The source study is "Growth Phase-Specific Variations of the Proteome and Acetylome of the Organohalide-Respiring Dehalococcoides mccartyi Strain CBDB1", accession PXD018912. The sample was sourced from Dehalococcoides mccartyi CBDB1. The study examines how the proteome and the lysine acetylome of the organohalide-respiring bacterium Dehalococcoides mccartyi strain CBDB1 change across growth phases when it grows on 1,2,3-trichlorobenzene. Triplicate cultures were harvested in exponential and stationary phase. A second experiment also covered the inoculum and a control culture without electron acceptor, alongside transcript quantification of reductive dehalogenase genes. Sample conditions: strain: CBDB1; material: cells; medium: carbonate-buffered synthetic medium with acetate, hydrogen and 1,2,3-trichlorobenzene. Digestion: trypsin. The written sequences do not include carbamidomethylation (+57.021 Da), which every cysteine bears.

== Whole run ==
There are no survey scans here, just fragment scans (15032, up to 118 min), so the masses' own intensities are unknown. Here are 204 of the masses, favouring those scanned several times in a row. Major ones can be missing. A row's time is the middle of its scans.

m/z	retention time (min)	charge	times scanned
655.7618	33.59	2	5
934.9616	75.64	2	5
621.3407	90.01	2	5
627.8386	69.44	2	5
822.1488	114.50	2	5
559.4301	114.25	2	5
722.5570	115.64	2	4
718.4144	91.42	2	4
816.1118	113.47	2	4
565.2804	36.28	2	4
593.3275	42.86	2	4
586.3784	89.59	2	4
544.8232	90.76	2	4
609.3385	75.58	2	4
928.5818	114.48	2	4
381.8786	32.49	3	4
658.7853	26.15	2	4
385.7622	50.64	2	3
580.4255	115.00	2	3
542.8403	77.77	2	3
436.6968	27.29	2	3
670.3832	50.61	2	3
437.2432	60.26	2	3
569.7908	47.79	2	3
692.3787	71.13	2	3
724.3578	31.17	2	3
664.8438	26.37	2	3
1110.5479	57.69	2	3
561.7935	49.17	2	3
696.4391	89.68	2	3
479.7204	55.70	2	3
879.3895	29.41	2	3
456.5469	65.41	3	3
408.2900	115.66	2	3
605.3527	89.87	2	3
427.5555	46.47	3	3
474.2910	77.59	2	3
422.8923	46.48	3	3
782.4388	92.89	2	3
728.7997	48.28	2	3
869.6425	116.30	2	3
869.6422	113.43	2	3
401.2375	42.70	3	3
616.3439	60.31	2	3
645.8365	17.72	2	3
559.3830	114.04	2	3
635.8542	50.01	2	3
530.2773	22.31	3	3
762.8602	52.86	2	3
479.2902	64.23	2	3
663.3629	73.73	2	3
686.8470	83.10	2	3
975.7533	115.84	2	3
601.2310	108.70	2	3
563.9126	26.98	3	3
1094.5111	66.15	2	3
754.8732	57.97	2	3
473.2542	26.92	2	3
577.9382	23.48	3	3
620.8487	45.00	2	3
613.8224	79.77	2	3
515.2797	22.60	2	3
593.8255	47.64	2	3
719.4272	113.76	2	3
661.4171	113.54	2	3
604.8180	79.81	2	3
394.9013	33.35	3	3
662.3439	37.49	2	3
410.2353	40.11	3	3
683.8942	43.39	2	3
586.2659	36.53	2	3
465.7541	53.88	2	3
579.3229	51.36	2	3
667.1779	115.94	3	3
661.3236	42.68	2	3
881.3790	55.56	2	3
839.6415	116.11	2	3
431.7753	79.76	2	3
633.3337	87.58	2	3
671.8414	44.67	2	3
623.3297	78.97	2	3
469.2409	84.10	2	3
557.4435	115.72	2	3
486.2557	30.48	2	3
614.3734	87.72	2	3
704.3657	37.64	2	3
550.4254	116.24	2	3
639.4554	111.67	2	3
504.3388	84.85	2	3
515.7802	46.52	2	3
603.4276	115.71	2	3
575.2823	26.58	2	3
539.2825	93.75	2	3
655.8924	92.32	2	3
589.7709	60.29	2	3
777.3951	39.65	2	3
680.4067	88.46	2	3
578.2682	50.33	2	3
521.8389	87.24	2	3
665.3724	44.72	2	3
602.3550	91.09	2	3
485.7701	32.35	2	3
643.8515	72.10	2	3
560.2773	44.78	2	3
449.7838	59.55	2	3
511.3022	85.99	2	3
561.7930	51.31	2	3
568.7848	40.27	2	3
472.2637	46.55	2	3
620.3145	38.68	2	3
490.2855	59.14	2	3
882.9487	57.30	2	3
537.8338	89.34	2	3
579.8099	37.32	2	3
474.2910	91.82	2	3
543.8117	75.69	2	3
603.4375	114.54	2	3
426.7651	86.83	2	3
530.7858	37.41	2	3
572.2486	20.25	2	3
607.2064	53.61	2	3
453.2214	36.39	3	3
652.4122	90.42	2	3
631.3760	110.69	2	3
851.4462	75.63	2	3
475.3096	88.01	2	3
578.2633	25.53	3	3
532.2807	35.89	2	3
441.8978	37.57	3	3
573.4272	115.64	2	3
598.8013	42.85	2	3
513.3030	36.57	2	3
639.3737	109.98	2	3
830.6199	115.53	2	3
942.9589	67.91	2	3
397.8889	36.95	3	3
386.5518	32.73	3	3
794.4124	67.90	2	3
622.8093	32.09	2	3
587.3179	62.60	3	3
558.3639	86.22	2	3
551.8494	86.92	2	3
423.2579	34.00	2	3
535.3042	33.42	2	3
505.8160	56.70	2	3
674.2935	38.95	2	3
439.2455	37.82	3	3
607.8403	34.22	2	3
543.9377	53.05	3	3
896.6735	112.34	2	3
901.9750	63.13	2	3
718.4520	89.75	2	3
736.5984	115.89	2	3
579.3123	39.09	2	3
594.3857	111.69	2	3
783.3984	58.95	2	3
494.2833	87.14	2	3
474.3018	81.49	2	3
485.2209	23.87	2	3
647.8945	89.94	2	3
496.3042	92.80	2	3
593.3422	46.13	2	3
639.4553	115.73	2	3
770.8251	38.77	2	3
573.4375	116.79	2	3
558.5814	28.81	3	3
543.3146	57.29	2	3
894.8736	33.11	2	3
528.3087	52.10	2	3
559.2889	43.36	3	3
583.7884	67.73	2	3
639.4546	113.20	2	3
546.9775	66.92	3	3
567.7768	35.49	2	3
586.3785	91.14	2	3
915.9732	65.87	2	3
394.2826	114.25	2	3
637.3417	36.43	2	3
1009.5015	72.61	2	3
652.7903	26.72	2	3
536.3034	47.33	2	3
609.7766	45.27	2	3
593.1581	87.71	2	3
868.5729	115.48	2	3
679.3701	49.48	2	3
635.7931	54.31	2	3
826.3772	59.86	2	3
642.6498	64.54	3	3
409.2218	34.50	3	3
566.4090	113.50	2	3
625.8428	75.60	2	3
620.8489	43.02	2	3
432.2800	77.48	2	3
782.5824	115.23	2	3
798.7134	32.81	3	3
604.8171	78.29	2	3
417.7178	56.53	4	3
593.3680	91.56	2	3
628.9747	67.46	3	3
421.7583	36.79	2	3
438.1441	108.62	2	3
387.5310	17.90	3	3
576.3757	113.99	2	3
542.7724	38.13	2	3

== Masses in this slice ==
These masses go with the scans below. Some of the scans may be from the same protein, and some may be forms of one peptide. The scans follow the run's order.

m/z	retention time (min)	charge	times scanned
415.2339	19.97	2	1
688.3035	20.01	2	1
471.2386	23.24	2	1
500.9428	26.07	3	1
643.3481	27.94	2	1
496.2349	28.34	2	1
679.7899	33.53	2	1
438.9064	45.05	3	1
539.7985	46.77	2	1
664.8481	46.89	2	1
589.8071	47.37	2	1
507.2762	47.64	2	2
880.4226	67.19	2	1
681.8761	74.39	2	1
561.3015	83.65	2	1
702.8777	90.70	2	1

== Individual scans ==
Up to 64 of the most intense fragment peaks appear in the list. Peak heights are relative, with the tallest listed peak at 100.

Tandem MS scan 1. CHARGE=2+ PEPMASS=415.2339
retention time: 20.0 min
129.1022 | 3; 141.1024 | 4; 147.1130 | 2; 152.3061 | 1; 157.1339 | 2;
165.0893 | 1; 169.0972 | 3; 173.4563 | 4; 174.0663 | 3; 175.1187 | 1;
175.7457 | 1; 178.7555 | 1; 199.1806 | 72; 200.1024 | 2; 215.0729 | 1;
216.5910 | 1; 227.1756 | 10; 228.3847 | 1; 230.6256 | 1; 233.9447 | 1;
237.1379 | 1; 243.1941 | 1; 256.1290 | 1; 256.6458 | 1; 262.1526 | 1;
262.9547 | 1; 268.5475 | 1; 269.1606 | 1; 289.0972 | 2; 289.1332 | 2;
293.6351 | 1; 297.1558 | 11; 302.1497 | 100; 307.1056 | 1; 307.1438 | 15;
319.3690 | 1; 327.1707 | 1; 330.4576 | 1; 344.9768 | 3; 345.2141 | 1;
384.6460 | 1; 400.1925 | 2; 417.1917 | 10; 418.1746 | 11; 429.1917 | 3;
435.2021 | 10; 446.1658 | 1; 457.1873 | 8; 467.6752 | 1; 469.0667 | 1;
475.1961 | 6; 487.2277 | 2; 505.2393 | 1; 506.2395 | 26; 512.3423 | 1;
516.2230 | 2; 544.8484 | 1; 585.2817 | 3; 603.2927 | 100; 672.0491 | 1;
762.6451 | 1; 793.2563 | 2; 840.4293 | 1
Likeliest peptide: LIPAQCK, 99%
Protein: DNA-directed RNA polymerase subunit beta' (rpoC, Q3ZX00)
Identified fragments: y(1)-H2O (129.1022) | int. PA-CO (141.1024) | y(1) (147.1130) | int. PA (169.0972) | a(2) (199.1806) | int. AQ (200.1024) | b(2) (227.1756) | int. QC (289.0972) | y(2)-H2O (289.1332) | y(5)-NH3(2+) (293.6351) | int. PAQ (297.1558) | y(5)(2+) (302.1497) | y(2) (307.1438) | y(3)-H2O (417.1917) | y(3)-NH3 (418.1746) | y(3) (435.2021) | int. PAQC (457.1873) | y(4) (506.2395) | y(5) (603.2927)

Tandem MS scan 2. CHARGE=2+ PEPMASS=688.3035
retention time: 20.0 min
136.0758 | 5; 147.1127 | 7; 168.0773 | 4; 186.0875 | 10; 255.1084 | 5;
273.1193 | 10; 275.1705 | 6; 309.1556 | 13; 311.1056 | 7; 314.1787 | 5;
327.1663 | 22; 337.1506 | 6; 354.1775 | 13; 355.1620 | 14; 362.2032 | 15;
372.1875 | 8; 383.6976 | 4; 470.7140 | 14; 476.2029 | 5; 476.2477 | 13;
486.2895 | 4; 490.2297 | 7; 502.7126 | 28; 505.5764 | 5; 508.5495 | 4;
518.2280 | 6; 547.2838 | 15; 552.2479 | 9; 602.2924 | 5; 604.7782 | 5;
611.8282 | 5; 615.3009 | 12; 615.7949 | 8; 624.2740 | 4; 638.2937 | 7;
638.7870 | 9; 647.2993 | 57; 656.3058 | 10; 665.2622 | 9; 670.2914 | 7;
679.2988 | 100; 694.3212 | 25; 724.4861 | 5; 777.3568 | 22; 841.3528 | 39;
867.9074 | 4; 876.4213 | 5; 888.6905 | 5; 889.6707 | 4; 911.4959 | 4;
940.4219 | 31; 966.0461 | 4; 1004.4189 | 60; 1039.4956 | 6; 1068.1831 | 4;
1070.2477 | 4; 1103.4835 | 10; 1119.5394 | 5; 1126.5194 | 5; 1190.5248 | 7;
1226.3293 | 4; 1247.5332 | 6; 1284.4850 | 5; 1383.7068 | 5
Likeliest peptide: QGSVYM[Oxidation]M[Oxidation]ANSGAK, 99%
Protein: DNA-directed RNA polymerase subunit beta' (rpoC, Q3ZX00)
Identified fragments: imm. Y (136.0758) | y(1) (147.1127) | b(2)-H2O (168.0773) | b(2) (186.0875) | b(3)-H2O (255.1084) | b(3) (273.1193) | y(3) (275.1705) | int. YM[Oxidation] (311.1056) | b(4)-H2O (354.1775) | b(4)-NH3 (355.1620) | y(4) (362.2032) | b(4) (372.1875) | y(9)-CH4SO(2+) (470.7140) | y(5) (476.2477) | y(9)(2+) (502.7126) | b(5)-NH3 (518.2280) | y(6) (547.2838) | y(10)(2+) (552.2479) | y(12)(2+) (624.2740) | precursor-CH4SO(2+) (656.3058) | b(6)-NH3 (665.2622) | precursor-H2O(2+) (679.2988) | y(7) (694.3212) | y(8)-CH4SO (777.3568) | y(8) (841.3528) | y(9)-CH4SO (940.4219) | y(9) (1004.4189) | y(10) (1103.4835) | y(11)-CH4SO (1126.5194) | y(11) (1190.5248) | y(12) (1247.5332)

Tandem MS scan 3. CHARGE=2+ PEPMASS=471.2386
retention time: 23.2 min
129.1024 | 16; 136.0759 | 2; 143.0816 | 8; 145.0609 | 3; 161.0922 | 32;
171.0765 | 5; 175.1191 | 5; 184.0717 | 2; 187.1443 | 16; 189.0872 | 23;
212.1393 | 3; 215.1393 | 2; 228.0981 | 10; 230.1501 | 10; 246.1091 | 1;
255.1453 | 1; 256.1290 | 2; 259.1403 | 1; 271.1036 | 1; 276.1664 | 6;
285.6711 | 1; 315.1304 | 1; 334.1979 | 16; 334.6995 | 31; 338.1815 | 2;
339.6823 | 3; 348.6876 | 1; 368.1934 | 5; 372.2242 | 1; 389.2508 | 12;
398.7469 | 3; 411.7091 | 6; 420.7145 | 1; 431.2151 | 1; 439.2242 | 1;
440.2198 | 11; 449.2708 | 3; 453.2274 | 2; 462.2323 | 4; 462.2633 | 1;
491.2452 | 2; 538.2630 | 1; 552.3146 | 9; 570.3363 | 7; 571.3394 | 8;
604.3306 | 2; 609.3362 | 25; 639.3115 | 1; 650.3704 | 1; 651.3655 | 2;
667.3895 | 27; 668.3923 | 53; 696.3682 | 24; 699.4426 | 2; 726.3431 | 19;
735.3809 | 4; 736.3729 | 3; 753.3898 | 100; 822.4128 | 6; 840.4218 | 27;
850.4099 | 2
Likeliest peptide: TSGSGYLTR, 99%
Protein: DNA-directed RNA polymerase subunit beta' (rpoC, Q3ZX00)
Identified fragments: imm. Y (136.0759) | int. SG (145.0609) | a(2) (161.0922) | b(2)-H2O (171.0765) | y(1) (175.1191) | int. LT-CO (187.1443) | b(2) (189.0872) | int. LT (215.1393) | b(3)-H2O (228.0981) | b(3) (246.1091) | y(2)-NH3 (259.1403) | y(2) (276.1664) | b(4)-H2O (315.1304) | y(6)-H2O(2+) (339.6823) | y(6)(2+) (348.6876) | y(7)-H2O(2+) (368.1934) | y(3)-NH3 (372.2242) | y(3) (389.2508) | y(8)-H2O(2+) (411.7091) | y(8)(2+) (420.7145) | precursor-H2O(2+) (462.2323) | y(4) (552.3146) | y(5) (609.3362) | y(6) (696.3682) | y(7)-H2O (735.3809) | y(7) (753.3898) | y(8)-H2O (822.4128) | y(8) (840.4218)

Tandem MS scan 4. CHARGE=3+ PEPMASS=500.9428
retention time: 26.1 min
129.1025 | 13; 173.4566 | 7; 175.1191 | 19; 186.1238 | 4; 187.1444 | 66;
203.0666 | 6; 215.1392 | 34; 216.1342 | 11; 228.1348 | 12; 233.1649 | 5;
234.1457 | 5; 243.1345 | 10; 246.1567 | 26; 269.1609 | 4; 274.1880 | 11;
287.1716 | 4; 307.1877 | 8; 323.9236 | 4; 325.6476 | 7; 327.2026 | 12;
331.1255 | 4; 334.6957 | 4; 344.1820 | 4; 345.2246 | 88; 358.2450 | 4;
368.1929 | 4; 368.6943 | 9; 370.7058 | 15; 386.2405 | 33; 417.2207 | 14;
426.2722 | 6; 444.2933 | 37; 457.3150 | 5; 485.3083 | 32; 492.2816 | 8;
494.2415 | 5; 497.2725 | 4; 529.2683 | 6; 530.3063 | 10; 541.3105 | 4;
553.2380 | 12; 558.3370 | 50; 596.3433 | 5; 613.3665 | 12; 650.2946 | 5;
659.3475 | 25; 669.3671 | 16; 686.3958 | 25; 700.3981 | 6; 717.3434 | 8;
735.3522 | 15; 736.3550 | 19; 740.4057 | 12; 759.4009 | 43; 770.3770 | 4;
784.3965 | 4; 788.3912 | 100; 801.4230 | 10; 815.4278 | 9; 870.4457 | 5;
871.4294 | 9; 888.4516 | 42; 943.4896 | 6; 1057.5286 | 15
Likeliest peptide: SKAVVQSDQNVVAR, 98%
Protein: DNA-directed RNA polymerase subunit beta' (rpoC, Q3ZX00)
Identified fragments: y(1) (175.1191) | int. SD (203.0666) | b(2) (216.1342) | int. VQ (228.1348) | y(2) (246.1567) | b(3)-H2O (269.1609) | b(3) (287.1716) | b(6)(2+) (307.1877) | int. VVQ (327.2026) | int. QSD (331.1255) | y(3) (345.2246) | a(4) (358.2450) | b(4) (386.2405) | y(4) (444.2933) | a(5) (457.3150) | b(5) (485.3083) | b(10)(2+) (529.2683) | y(5)-NH3 (541.3105) | y(5) (558.3370) | b(6)-NH3 (596.3433) | b(6) (613.3665) | y(6)-NH3 (669.3671) | y(6) (686.3958) | b(7) (700.3981) | y(7)-NH3 (784.3965) | y(7) (801.4230) | b(8) (815.4278) | y(8)-H2O (870.4457) | y(8)-NH3 (871.4294) | y(8) (888.4516) | b(9) (943.4896) | b(10) (1057.5286)
Further peaks fit a co-eluting peptide: TLEEINQR (2+), giving b(2) (215.1392) | b(3) (344.1820) | y(3) (417.2207) | y(4) (530.3063) | y(5) (659.3475) | y(6) (788.3912)

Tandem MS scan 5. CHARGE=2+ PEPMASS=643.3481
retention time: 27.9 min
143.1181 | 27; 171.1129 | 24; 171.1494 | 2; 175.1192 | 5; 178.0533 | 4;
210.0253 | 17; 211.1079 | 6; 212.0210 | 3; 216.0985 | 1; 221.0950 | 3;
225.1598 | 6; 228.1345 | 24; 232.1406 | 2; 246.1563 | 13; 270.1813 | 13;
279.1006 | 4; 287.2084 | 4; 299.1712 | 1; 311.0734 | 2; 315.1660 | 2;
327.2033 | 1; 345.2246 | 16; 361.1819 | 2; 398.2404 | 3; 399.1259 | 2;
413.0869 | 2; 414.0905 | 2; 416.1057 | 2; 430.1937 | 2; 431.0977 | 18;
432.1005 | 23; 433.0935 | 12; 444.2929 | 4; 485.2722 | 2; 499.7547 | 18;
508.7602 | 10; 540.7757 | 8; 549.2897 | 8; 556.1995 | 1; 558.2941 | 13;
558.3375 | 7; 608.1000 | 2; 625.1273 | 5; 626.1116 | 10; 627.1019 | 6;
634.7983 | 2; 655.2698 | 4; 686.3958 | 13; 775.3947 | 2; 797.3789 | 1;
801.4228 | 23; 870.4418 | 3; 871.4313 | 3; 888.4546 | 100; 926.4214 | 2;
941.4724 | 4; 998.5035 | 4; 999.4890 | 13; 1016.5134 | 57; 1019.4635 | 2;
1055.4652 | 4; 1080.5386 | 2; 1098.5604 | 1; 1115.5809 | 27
Against scan 4, this peptide measures about 215.12 Da lighter. Shared peaks include that scan's y(1), y(2), y(3), y(4), y(5), y(6), y(7) and y(8). Shifted by that mass: that scan's b(4) to 171.1129 (b(2) here), b(5) to 270.1813 (b(3) here), b(6) to 398.2404 (b(4) here), b(7) to 485.2722 (b(5) here).
Likeliest peptide: AVVQSDQNVVAR, 99%
Protein: DNA-directed RNA polymerase subunit beta' (rpoC, Q3ZX00)
Identified fragments: a(2) (143.1181) | b(2) (171.1129) | y(1) (175.1192) | int. QS (216.0985) | int. VQ (228.1345) | y(2) (246.1563) | b(3) (270.1813) | int. VQS (315.1660) | int. VVQ (327.2033) | y(3) (345.2246) | b(4) (398.2404) | int. VQSD (430.1937) | y(4) (444.2929) | b(5) (485.2722) | y(9)-H2O(2+) (499.7547) | y(9)(2+) (508.7602) | y(10)-H2O(2+) (549.2897) | y(10)(2+) (558.2941) | y(5) (558.3375) | y(6) (686.3958) | y(7) (801.4228) | y(8)-H2O (870.4418) | y(8)-NH3 (871.4313) | y(8) (888.4546) | b(9) (941.4724) | y(9)-H2O (998.5035) | y(9)-NH3 (999.4890) | y(9) (1016.5134) | y(10)-NH3 (1098.5604) | y(10) (1115.5809)

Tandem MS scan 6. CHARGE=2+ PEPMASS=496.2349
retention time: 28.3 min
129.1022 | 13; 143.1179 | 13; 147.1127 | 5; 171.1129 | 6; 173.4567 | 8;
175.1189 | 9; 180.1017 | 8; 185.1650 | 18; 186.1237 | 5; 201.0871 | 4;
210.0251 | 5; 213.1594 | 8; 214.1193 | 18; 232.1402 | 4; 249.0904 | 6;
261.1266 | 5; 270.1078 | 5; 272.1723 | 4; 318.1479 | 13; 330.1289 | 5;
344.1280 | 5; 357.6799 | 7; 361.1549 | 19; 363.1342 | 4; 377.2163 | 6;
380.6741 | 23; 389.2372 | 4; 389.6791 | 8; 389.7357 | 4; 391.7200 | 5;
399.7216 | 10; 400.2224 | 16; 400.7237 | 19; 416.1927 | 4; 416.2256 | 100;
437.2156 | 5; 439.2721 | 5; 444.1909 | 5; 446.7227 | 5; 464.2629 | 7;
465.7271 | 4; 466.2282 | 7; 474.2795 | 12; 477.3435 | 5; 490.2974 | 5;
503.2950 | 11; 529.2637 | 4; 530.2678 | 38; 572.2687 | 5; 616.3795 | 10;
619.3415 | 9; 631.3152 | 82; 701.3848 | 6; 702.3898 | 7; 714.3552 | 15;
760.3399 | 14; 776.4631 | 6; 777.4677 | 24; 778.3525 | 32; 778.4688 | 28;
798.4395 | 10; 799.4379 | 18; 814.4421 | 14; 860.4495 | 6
Likeliest peptide: [Carbamyl]-GLM[Oxidation]TNPSGR, 85%
Protein: DNA-directed RNA polymerase subunit beta' (rpoC, Q3ZX00)
Identified fragments: y(1) (175.1189) | a(2) (186.1237) | b(2) (214.1193) | y(2) (232.1402) | int. M[Oxidation]T (249.0904) | int. LM[Oxidation] (261.1266) | y(7)-CH4SO(2+) (357.6799) | b(3) (361.1549) | int. M[Oxidation]TN (363.1342) | y(7)-H2O(2+) (380.6741) | y(7)(2+) (389.6791) | y(4) (416.2256) | y(8)-H2O(2+) (437.2156) | b(4)-H2O (444.1909) | y(5) (530.2678) | y(6) (631.3152) | y(7)-CH4SO (714.3552) | y(7) (778.3525)

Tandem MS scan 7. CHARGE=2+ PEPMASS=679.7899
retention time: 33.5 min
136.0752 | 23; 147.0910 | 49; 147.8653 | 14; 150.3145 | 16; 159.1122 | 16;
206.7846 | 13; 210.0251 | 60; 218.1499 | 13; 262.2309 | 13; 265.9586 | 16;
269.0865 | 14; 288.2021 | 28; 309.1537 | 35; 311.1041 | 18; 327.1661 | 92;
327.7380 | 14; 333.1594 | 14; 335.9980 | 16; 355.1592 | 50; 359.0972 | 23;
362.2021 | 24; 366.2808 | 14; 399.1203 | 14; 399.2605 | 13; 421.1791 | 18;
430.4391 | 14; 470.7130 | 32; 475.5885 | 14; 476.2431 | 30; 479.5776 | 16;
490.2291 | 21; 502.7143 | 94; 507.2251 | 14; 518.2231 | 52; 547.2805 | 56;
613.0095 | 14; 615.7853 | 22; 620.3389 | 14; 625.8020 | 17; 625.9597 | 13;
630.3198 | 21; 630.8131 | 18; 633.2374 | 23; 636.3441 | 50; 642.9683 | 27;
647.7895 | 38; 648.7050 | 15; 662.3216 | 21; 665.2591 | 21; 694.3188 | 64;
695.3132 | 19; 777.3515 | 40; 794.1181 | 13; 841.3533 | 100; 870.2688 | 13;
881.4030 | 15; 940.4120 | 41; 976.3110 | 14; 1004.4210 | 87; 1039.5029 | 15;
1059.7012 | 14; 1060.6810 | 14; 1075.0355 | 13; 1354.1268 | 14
Relative to scan 2, this peptide measures about 17.03 Da lighter. Shared peaks include that scan's y(4), y(5), y(6), y(7), y(8), y(9) and y(9)(2+). Shifted by that mass: that scan's b(4) to 355.1592.
Likeliest peptide: [Gln->pyro-Glu]-QGSVYM[Oxidation]M[Oxidation]ANSGAK, 99%
Protein: DNA-directed RNA polymerase subunit beta' (rpoC, Q3ZX00)
Identified fragments: imm. Y (136.0752) | y(2) (218.1499) | a(4) (327.1661) | b(4) (355.1592) | y(4) (362.2021) | y(8)(2+) (421.1791) | y(9)-CH4SO(2+) (470.7130) | y(5) (476.2431) | a(5) (490.2291) | y(9)(2+) (502.7143) | b(5) (518.2231) | y(6) (547.2805) | y(7)-CH4SO (630.3198) | precursor-CH4SO(2+) (647.7895) | b(6) (665.2591) | y(7) (694.3188) | y(8)-CH4SO (777.3515) | y(8) (841.3533) | y(9)-CH4SO (940.4120) | y(9) (1004.4210)

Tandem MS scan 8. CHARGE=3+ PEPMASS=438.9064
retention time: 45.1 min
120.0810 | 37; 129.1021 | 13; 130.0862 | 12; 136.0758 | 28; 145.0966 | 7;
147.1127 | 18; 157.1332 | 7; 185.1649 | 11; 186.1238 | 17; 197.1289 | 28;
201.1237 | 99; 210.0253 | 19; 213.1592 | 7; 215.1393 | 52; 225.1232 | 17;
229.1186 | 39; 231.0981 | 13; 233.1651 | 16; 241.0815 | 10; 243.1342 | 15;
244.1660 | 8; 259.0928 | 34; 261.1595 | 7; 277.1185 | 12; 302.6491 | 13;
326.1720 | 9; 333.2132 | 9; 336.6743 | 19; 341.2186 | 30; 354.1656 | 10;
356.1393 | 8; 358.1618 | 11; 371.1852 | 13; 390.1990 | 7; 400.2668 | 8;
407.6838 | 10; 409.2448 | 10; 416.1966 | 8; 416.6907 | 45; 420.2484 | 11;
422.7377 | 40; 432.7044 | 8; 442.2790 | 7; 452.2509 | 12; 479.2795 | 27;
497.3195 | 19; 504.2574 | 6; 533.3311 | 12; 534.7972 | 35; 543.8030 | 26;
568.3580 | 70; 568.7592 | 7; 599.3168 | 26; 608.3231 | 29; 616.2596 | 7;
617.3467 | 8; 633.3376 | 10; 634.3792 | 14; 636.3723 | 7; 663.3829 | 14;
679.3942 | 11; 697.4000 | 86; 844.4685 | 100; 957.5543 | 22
Likeliest peptide: VEELFEARPPK, 99%
Protein: DNA-directed RNA polymerase subunit beta' (rpoC, Q3ZX00)
Identified fragments: imm. F (120.0810) | y(1)-H2O (129.1021) | y(1)-NH3 (130.0862) | y(1) (147.1127) | a(2) (201.1237) | int. EL-CO (215.1393) | int. EL-H2O (225.1232) | b(2) (229.1186) | int. EE-CO (231.0981) | int. LF-CO (233.1651) | int. EE-H2O (241.0815) | int. EL (243.1342) | y(2) (244.1660) | int. EE (259.0928) | int. LF (261.1595) | int. FE (277.1185) | y(3) (341.2186) | b(3) (358.1618) | y(7)(2+) (422.7377) | y(8)(2+) (479.2795) | y(4) (497.3195) | int. FEAR (504.2574) | y(9)-H2O(2+) (534.7972) | y(9)(2+) (543.8030) | y(5) (568.3580) | y(10)-H2O(2+) (599.3168) | y(10)(2+) (608.3231) | y(6)-H2O (679.3942) | y(6) (697.4000) | y(7) (844.4685) | y(8) (957.5543)

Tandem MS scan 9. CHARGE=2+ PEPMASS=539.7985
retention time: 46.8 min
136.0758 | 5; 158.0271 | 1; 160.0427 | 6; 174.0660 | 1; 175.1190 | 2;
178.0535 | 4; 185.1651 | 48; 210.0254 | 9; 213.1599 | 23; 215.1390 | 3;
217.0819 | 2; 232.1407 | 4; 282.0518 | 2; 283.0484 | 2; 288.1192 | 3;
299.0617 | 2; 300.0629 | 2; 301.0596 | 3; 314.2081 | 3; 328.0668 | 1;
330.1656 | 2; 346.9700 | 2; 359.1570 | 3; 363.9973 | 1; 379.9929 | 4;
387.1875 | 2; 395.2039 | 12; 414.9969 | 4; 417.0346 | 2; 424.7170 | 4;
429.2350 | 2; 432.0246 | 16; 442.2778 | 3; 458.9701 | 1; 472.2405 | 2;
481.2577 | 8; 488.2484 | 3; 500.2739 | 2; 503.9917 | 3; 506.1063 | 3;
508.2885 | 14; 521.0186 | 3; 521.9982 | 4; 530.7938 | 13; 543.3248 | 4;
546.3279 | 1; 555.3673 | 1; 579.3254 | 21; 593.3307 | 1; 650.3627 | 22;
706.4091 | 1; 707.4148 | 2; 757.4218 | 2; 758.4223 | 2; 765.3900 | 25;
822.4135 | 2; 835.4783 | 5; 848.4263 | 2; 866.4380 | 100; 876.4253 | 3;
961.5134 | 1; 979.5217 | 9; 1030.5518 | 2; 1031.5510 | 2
Likeliest peptide: VLTDAAIYGR, 99%
Protein: DNA-directed RNA polymerase subunit beta' (rpoC, Q3ZX00)
Identified fragments: imm. Y (136.0758) | y(1) (175.1190) | a(2) (185.1651) | b(2) (213.1599) | int. LT (215.1390) | int. TD (217.0819) | y(2) (232.1407) | int. TDA (288.1192) | b(3) (314.2081) | int. LTD (330.1656) | int. TDAA (359.1570) | y(3) (395.2039) | y(8)-H2O(2+) (424.7170) | b(4) (429.2350) | y(9)-H2O(2+) (481.2577) | b(5) (500.2739) | y(4) (508.2885) | precursor-H2O(2+) (530.7938) | y(5) (579.3254) | y(6) (650.3627) | y(7) (765.3900) | y(8)-H2O (848.4263) | y(8) (866.4380) | y(9)-H2O (961.5134) | y(9) (979.5217)

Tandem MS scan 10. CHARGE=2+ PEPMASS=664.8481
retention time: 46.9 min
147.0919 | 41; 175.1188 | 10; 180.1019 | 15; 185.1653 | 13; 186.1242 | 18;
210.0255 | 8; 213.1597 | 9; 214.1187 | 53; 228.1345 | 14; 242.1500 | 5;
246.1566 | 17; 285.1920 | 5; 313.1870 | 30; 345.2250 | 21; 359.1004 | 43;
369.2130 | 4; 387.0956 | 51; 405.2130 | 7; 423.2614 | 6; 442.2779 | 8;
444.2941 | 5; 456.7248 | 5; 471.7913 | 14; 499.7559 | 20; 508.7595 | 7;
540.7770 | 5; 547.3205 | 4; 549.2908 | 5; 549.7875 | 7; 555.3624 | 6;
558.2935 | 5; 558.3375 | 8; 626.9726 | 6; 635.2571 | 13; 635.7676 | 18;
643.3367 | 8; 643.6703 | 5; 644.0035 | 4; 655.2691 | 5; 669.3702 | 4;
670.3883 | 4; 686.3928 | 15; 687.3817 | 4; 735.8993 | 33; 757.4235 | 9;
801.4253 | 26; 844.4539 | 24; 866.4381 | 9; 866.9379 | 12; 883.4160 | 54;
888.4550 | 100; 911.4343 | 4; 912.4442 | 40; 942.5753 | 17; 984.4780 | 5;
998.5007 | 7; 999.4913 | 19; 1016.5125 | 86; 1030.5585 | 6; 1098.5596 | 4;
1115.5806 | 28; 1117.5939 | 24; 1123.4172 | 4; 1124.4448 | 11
Relative to scan 5, the neutral mass is about 43.00 Da heavier. Shared peaks include scan 5's y(5), y(6), y(7), y(8), y(9), y(9)(2+), y(10) and y(10)(2+). Shifted by that mass: scan 5's b(2) to 214.1187, b(3) to 313.1870, b(9) to 984.4780.
Likeliest peptide: [Carbamyl]-AVVQSDQNVVAR, 80%
Protein: DNA-directed RNA polymerase subunit beta' (rpoC, Q3ZX00), if the peptide is right
Identified fragments: y(1) (175.1188) | a(2) (186.1242) | b(2) (214.1187) | int. VQ (228.1345) | y(2) (246.1566) | a(3) (285.1920) | b(3) (313.1870) | y(3) (345.2250) | y(4) (444.2941) | y(9)-H2O(2+) (499.7559) | y(9)(2+) (508.7595) | y(10)-H2O(2+) (549.2908) | y(10)-H2O(2+) M+1 (549.7875) | y(10)(2+) (558.2935) | y(5) (558.3375) | y(6)-NH3 (669.3702) | y(6) (686.3928) | y(7) (801.4253) | y(8) (888.4550) | b(9) (984.4780) | y(9)-H2O (998.5007) | y(9)-NH3 (999.4913) | y(9) (1016.5125) | y(10)-NH3 (1098.5596) | y(10) (1115.5806)

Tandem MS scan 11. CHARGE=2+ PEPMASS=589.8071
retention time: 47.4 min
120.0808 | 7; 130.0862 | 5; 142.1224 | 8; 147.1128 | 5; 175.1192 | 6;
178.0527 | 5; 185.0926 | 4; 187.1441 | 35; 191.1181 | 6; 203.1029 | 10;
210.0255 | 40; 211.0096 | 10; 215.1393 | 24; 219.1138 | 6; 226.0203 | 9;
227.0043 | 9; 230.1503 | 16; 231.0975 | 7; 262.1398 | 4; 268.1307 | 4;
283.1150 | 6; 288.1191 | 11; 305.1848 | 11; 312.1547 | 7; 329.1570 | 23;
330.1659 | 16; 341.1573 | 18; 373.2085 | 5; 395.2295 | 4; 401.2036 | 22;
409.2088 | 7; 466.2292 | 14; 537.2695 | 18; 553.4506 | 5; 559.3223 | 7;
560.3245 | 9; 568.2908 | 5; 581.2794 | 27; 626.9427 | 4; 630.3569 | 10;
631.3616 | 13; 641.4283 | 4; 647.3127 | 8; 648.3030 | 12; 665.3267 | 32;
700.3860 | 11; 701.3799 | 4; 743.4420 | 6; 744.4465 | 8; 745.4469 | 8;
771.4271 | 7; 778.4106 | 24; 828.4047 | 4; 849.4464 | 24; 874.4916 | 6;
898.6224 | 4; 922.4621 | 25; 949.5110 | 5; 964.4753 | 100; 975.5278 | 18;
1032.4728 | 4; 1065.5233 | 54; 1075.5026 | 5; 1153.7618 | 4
Likeliest peptide: ITDAIQAGFDK, 99%
Protein: DNA-directed RNA polymerase subunit beta' (rpoC, Q3ZX00)
Identified fragments: imm. F (120.0808) | y(1)-NH3 (130.0862) | y(1) (147.1128) | a(2) (187.1441) | b(2) (215.1393) | y(2) (262.1398) | int. TDA (288.1191) | b(3)-H2O (312.1547) | b(3) (330.1659) | a(4) (373.2085) | b(4) (401.2036) | y(3) (409.2088) | y(4) (466.2292) | y(5) (537.2695) | y(6)-H2O (647.3127) | y(6)-NH3 (648.3030) | y(6) (665.3267) | y(7) (778.4106) | y(8) (849.4464) | y(9) (964.4753) | y(10) (1065.5233)

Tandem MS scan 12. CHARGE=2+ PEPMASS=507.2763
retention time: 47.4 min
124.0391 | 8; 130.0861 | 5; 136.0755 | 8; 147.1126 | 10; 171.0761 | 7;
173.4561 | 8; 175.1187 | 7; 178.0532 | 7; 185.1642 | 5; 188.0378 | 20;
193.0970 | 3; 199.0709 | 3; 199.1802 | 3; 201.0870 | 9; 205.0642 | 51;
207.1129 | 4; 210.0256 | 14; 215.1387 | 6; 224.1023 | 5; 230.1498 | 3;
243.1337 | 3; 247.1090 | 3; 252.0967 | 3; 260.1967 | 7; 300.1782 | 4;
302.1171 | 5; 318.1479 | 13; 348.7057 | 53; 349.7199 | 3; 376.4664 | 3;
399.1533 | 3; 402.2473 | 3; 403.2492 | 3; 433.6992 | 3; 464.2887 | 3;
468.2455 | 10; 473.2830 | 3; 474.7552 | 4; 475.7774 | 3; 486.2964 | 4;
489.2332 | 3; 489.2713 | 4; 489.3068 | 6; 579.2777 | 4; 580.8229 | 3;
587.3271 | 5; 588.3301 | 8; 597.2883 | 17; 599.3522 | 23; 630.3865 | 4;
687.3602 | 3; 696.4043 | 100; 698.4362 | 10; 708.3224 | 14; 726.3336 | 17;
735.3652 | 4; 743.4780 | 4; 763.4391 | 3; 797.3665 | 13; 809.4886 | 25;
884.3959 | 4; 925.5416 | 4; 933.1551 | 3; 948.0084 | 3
Likeliest peptide: GM[Oxidation]LPPLVDR, 95%
Protein: DNA-directed RNA polymerase subunit beta' (rpoC, Q3ZX00)
Identified fragments: y(1) (175.1187) | b(2) (205.0642) | y(5)(2+) (300.1782) | b(3) (318.1479) | y(6)(2+) (348.7057) | y(5) (599.3522) | y(6) (696.4043) | y(7) (809.4886)

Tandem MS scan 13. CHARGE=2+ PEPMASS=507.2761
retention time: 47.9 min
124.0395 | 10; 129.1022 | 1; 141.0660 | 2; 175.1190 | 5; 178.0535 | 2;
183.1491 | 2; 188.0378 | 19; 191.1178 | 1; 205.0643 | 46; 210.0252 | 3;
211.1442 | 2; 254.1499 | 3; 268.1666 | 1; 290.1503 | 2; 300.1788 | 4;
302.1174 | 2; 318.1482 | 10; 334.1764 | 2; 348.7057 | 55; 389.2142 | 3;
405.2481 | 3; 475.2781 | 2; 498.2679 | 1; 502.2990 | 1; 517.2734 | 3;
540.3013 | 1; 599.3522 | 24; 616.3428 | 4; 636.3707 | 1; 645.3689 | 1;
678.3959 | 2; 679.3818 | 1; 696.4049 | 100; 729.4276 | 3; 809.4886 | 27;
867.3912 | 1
The same precursor as scan 12. Recurring here: scan 12's b(2), b(3), y(1), y(5), y(5)(2+), y(6), y(6)(2+) and y(7).
Likeliest peptide: GM[Oxidation]LPPLVDR, 99%
Protein: DNA-directed RNA polymerase subunit beta' (rpoC, Q3ZX00)
Identified fragments: b(2)-CH4SO (141.0660) | y(1) (175.1190) | int. LP-CO (183.1491) | b(2) (205.0643) | int. LP (211.1442) | b(3)-CH4SO (254.1499) | y(5)(2+) (300.1788) | b(3) (318.1482) | y(6)(2+) (348.7057) | y(3) (389.2142) | y(7)(2+) (405.2481) | precursor-CH4SO(2+) (475.2781) | precursor-H2O(2+) (498.2679) | y(4) (502.2990) | y(5) (599.3522) | y(6)-H2O (678.3959) | y(6)-NH3 (679.3818) | y(6) (696.4049) | y(7) (809.4886)

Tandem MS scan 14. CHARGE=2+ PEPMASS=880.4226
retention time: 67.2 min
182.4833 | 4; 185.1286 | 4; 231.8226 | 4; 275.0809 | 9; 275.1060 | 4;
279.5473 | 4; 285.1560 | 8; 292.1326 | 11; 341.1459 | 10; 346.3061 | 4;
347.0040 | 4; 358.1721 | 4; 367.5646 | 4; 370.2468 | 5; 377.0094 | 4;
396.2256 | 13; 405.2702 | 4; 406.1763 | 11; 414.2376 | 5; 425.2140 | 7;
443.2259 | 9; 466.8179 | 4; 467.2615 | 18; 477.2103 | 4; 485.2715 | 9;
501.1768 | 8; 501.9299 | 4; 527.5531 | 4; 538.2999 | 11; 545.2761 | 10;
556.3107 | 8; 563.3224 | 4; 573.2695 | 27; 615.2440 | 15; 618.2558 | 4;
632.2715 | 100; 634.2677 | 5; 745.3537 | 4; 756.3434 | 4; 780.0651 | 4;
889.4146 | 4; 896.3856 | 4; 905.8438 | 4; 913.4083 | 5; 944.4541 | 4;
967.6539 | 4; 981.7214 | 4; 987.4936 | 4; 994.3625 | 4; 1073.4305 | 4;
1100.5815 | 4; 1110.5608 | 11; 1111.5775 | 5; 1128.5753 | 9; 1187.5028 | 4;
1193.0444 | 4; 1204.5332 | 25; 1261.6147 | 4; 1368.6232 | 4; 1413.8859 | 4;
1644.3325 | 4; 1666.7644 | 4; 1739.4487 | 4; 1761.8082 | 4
Likeliest peptide: IAAAASAPAM[Oxidation]SGLPENCL, 85%
Protein: DNA-directed RNA polymerase subunit beta' (rpoC, Q3ZX00)
Identified fragments: b(2) (185.1286) | int. NC (275.0809) | int. AAAA (285.1560) | y(2) (292.1326) | int. PEN (341.1459) | y(3) (406.1763) | b(6)-H2O (467.2615) | b(6) (485.2715) | int. PENC (501.1768) | b(7)-H2O (538.2999) | b(7) (556.3107) | int. PAM[Oxidation]SGL (573.2695) | y(5)-NH3 (615.2440) | y(5) (632.2715) | y(6) (745.3537) | y(8) (889.4146) | a(13) (1100.5815) | b(13)-H2O (1110.5608) | b(13) (1128.5753) | y(11)-NH3 (1187.5028) | y(11) (1204.5332)

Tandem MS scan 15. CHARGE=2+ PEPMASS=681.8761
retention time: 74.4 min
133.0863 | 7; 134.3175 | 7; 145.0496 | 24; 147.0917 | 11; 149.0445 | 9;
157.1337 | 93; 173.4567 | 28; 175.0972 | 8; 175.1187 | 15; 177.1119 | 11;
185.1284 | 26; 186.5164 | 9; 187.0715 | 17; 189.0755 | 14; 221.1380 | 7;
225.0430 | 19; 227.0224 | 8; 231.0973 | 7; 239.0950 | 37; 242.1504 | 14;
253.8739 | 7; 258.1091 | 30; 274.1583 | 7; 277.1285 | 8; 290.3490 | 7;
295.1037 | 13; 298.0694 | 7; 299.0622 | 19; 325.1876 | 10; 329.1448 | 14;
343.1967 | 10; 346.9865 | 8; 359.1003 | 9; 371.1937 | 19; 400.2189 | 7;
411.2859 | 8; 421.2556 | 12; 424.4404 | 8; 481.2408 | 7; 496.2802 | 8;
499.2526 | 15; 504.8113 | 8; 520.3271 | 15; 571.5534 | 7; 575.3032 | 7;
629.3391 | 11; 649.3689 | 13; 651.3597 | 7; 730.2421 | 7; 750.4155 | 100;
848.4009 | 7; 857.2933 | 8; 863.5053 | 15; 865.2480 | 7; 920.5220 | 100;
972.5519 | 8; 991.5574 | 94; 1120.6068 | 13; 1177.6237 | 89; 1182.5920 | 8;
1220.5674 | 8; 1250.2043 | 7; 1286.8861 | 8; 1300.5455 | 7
Likeliest peptide: AIGEAGITEVFVR with an M+1 precursor, 99%
Protein: DNA-directed RNA polymerase subunit beta' (rpoC, Q3ZX00)
Identified fragments: a(2) (157.1337) | y(1) (175.1187) | b(2) (185.1284) | int. GE (187.0715) | int. TE (231.0973) | b(3) (242.1504) | int. GEA (258.1091) | a(4) (343.1967) | b(4) (371.1937) | y(3) (421.2556) | b(6)-H2O (481.2408) | y(9)(2+) (496.2802) | b(6) (499.2526) | y(4) (520.3271) | y(5) (649.3689) | y(6) (750.4155) | y(7) (863.5053) | y(8) (920.5220) | y(9) (991.5574) | y(10) (1120.6068) | y(11) (1177.6237)

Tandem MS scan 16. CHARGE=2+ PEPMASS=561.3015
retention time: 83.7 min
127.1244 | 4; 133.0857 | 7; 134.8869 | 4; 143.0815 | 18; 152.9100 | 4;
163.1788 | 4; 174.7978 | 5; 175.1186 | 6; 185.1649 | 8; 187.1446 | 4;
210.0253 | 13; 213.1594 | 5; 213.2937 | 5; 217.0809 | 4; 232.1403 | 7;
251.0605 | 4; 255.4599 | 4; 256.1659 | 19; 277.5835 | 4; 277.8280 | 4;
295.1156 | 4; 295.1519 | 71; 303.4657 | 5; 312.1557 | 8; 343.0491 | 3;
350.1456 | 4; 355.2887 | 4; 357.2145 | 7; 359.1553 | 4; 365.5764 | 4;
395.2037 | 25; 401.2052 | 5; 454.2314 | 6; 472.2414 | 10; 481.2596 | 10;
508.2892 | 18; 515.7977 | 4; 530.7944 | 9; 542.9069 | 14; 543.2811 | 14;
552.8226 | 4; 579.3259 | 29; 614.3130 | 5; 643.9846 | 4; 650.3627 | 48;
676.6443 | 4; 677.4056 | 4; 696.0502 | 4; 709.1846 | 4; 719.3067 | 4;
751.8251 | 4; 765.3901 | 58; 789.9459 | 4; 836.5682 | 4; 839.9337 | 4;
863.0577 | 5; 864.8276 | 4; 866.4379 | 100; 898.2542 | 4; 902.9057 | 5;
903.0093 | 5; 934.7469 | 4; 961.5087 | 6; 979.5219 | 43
Relative to scan 9, the neutral mass is about 43.01 Da heavier. The peaks in common include scan 9's y(2), y(3), y(4), y(5), y(6), y(7), y(8) and y(9). Moved by the same mass: scan 9's b(2) to 256.1659, b(3) to 357.2145, b(4) to 472.2414, b(5) to 543.2811.
Likeliest peptide: [Carbamyl]-VLTDAAIYGR, 90%
Protein: DNA-directed RNA polymerase subunit beta' (rpoC, Q3ZX00)
Identified fragments: b(1) (143.0815) | y(1) (175.1186) | int. TD (217.0809) | y(2) (232.1403) | b(2) (256.1659) | b(3) (357.2145) | int. TDAA (359.1553) | y(3) (395.2037) | int. LTDA (401.2052) | b(4)-H2O (454.2314) | b(4) (472.2414) | y(9)-H2O(2+) (481.2596) | y(4) (508.2892) | b(5) (543.2811) | y(5) (579.3259) | b(6) (614.3130) | y(6) (650.3627) | y(7) (765.3901) | y(8) (866.4379) | y(9)-H2O (961.5087) | y(9) (979.5219)

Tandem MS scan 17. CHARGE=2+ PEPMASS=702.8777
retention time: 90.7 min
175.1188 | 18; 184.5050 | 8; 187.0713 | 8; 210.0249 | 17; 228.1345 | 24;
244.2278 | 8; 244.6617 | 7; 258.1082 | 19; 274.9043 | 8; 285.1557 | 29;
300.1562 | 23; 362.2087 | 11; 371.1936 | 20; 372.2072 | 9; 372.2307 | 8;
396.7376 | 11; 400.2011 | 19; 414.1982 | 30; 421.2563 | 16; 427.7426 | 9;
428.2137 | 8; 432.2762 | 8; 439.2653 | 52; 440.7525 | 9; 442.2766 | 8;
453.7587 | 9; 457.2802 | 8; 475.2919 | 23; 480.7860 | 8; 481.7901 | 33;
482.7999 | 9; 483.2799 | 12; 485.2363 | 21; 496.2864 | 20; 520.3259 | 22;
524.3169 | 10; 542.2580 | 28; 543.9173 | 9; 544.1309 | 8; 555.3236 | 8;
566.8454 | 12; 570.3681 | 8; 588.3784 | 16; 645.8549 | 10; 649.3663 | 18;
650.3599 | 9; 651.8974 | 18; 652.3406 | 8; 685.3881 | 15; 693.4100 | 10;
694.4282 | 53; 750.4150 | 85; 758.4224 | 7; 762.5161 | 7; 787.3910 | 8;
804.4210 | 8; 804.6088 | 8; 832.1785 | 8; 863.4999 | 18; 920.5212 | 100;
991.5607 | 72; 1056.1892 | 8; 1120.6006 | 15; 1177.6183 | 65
Likeliest peptide: [Carbamyl]-AIGEAGITEVFVR, 90%
Protein: DNA-directed RNA polymerase subunit beta' (rpoC, Q3ZX00)
Identified fragments: y(1) (175.1188) | int. GE (187.0713) | b(2) (228.1345) | int. GEA (258.1082) | b(3) (285.1557) | int. IGE (300.1562) | int. IGEA (371.1936) | b(4) (414.1982) | y(3) (421.2563) | b(5) (485.2363) | y(9)(2+) (496.2864) | y(4) (520.3259) | b(6) (542.2580) | y(12)(2+) (645.8549) | y(5) (649.3663) | y(6) (750.4150) | y(7) (863.4999) | y(8) (920.5212) | y(9) (991.5607) | y(10) (1120.6006) | y(11) (1177.6183)

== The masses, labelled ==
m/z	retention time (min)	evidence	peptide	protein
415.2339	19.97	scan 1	LIPAQCK	rpoC
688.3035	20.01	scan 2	QGSVYM[Oxidation]M[Oxidation]ANSGAK	rpoC
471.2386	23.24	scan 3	TSGSGYLTR	rpoC
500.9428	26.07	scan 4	SKAVVQSDQNVVAR	rpoC
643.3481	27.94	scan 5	AVVQSDQNVVAR	rpoC
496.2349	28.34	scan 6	[Carbamyl]-GLM[Oxidation]TNPSGR	rpoC
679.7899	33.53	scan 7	[Gln->pyro-Glu]-QGSVYM[Oxidation]M[Oxidation]ANSGAK	rpoC
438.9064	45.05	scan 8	VEELFEARPPK	rpoC
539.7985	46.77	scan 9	VLTDAAIYGR	rpoC
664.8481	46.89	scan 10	[Carbamyl]-AVVQSDQNVVAR (uncertain)	rpoC, if the peptide is right
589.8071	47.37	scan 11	ITDAIQAGFDK	rpoC
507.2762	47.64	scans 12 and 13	GM[Oxidation]LPPLVDR	rpoC
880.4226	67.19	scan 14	IAAAASAPAM[Oxidation]SGLPENCL	rpoC
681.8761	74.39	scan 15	AIGEAGITEVFVR with an M+1 precursor	rpoC
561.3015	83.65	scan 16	[Carbamyl]-VLTDAAIYGR	rpoC
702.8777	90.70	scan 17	[Carbamyl]-AIGEAGITEVFVR	rpoC

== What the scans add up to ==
- Scans 1, 2, 3, 4, 5, 6, 7, 8, 9, 11, 12, 13, 14, 15, 16 and 17: 12 peptides of DNA-directed RNA polymerase subunit beta' (rpoC, Q3ZX00). These scans cover residues 735-758, 772-780, 817-825, 856-864, 897-909, 978-988, 1054-1067, 1234-1243, 1259-1265 and 1278-1295 of its 1295 residues. Scan 10 may belong here too.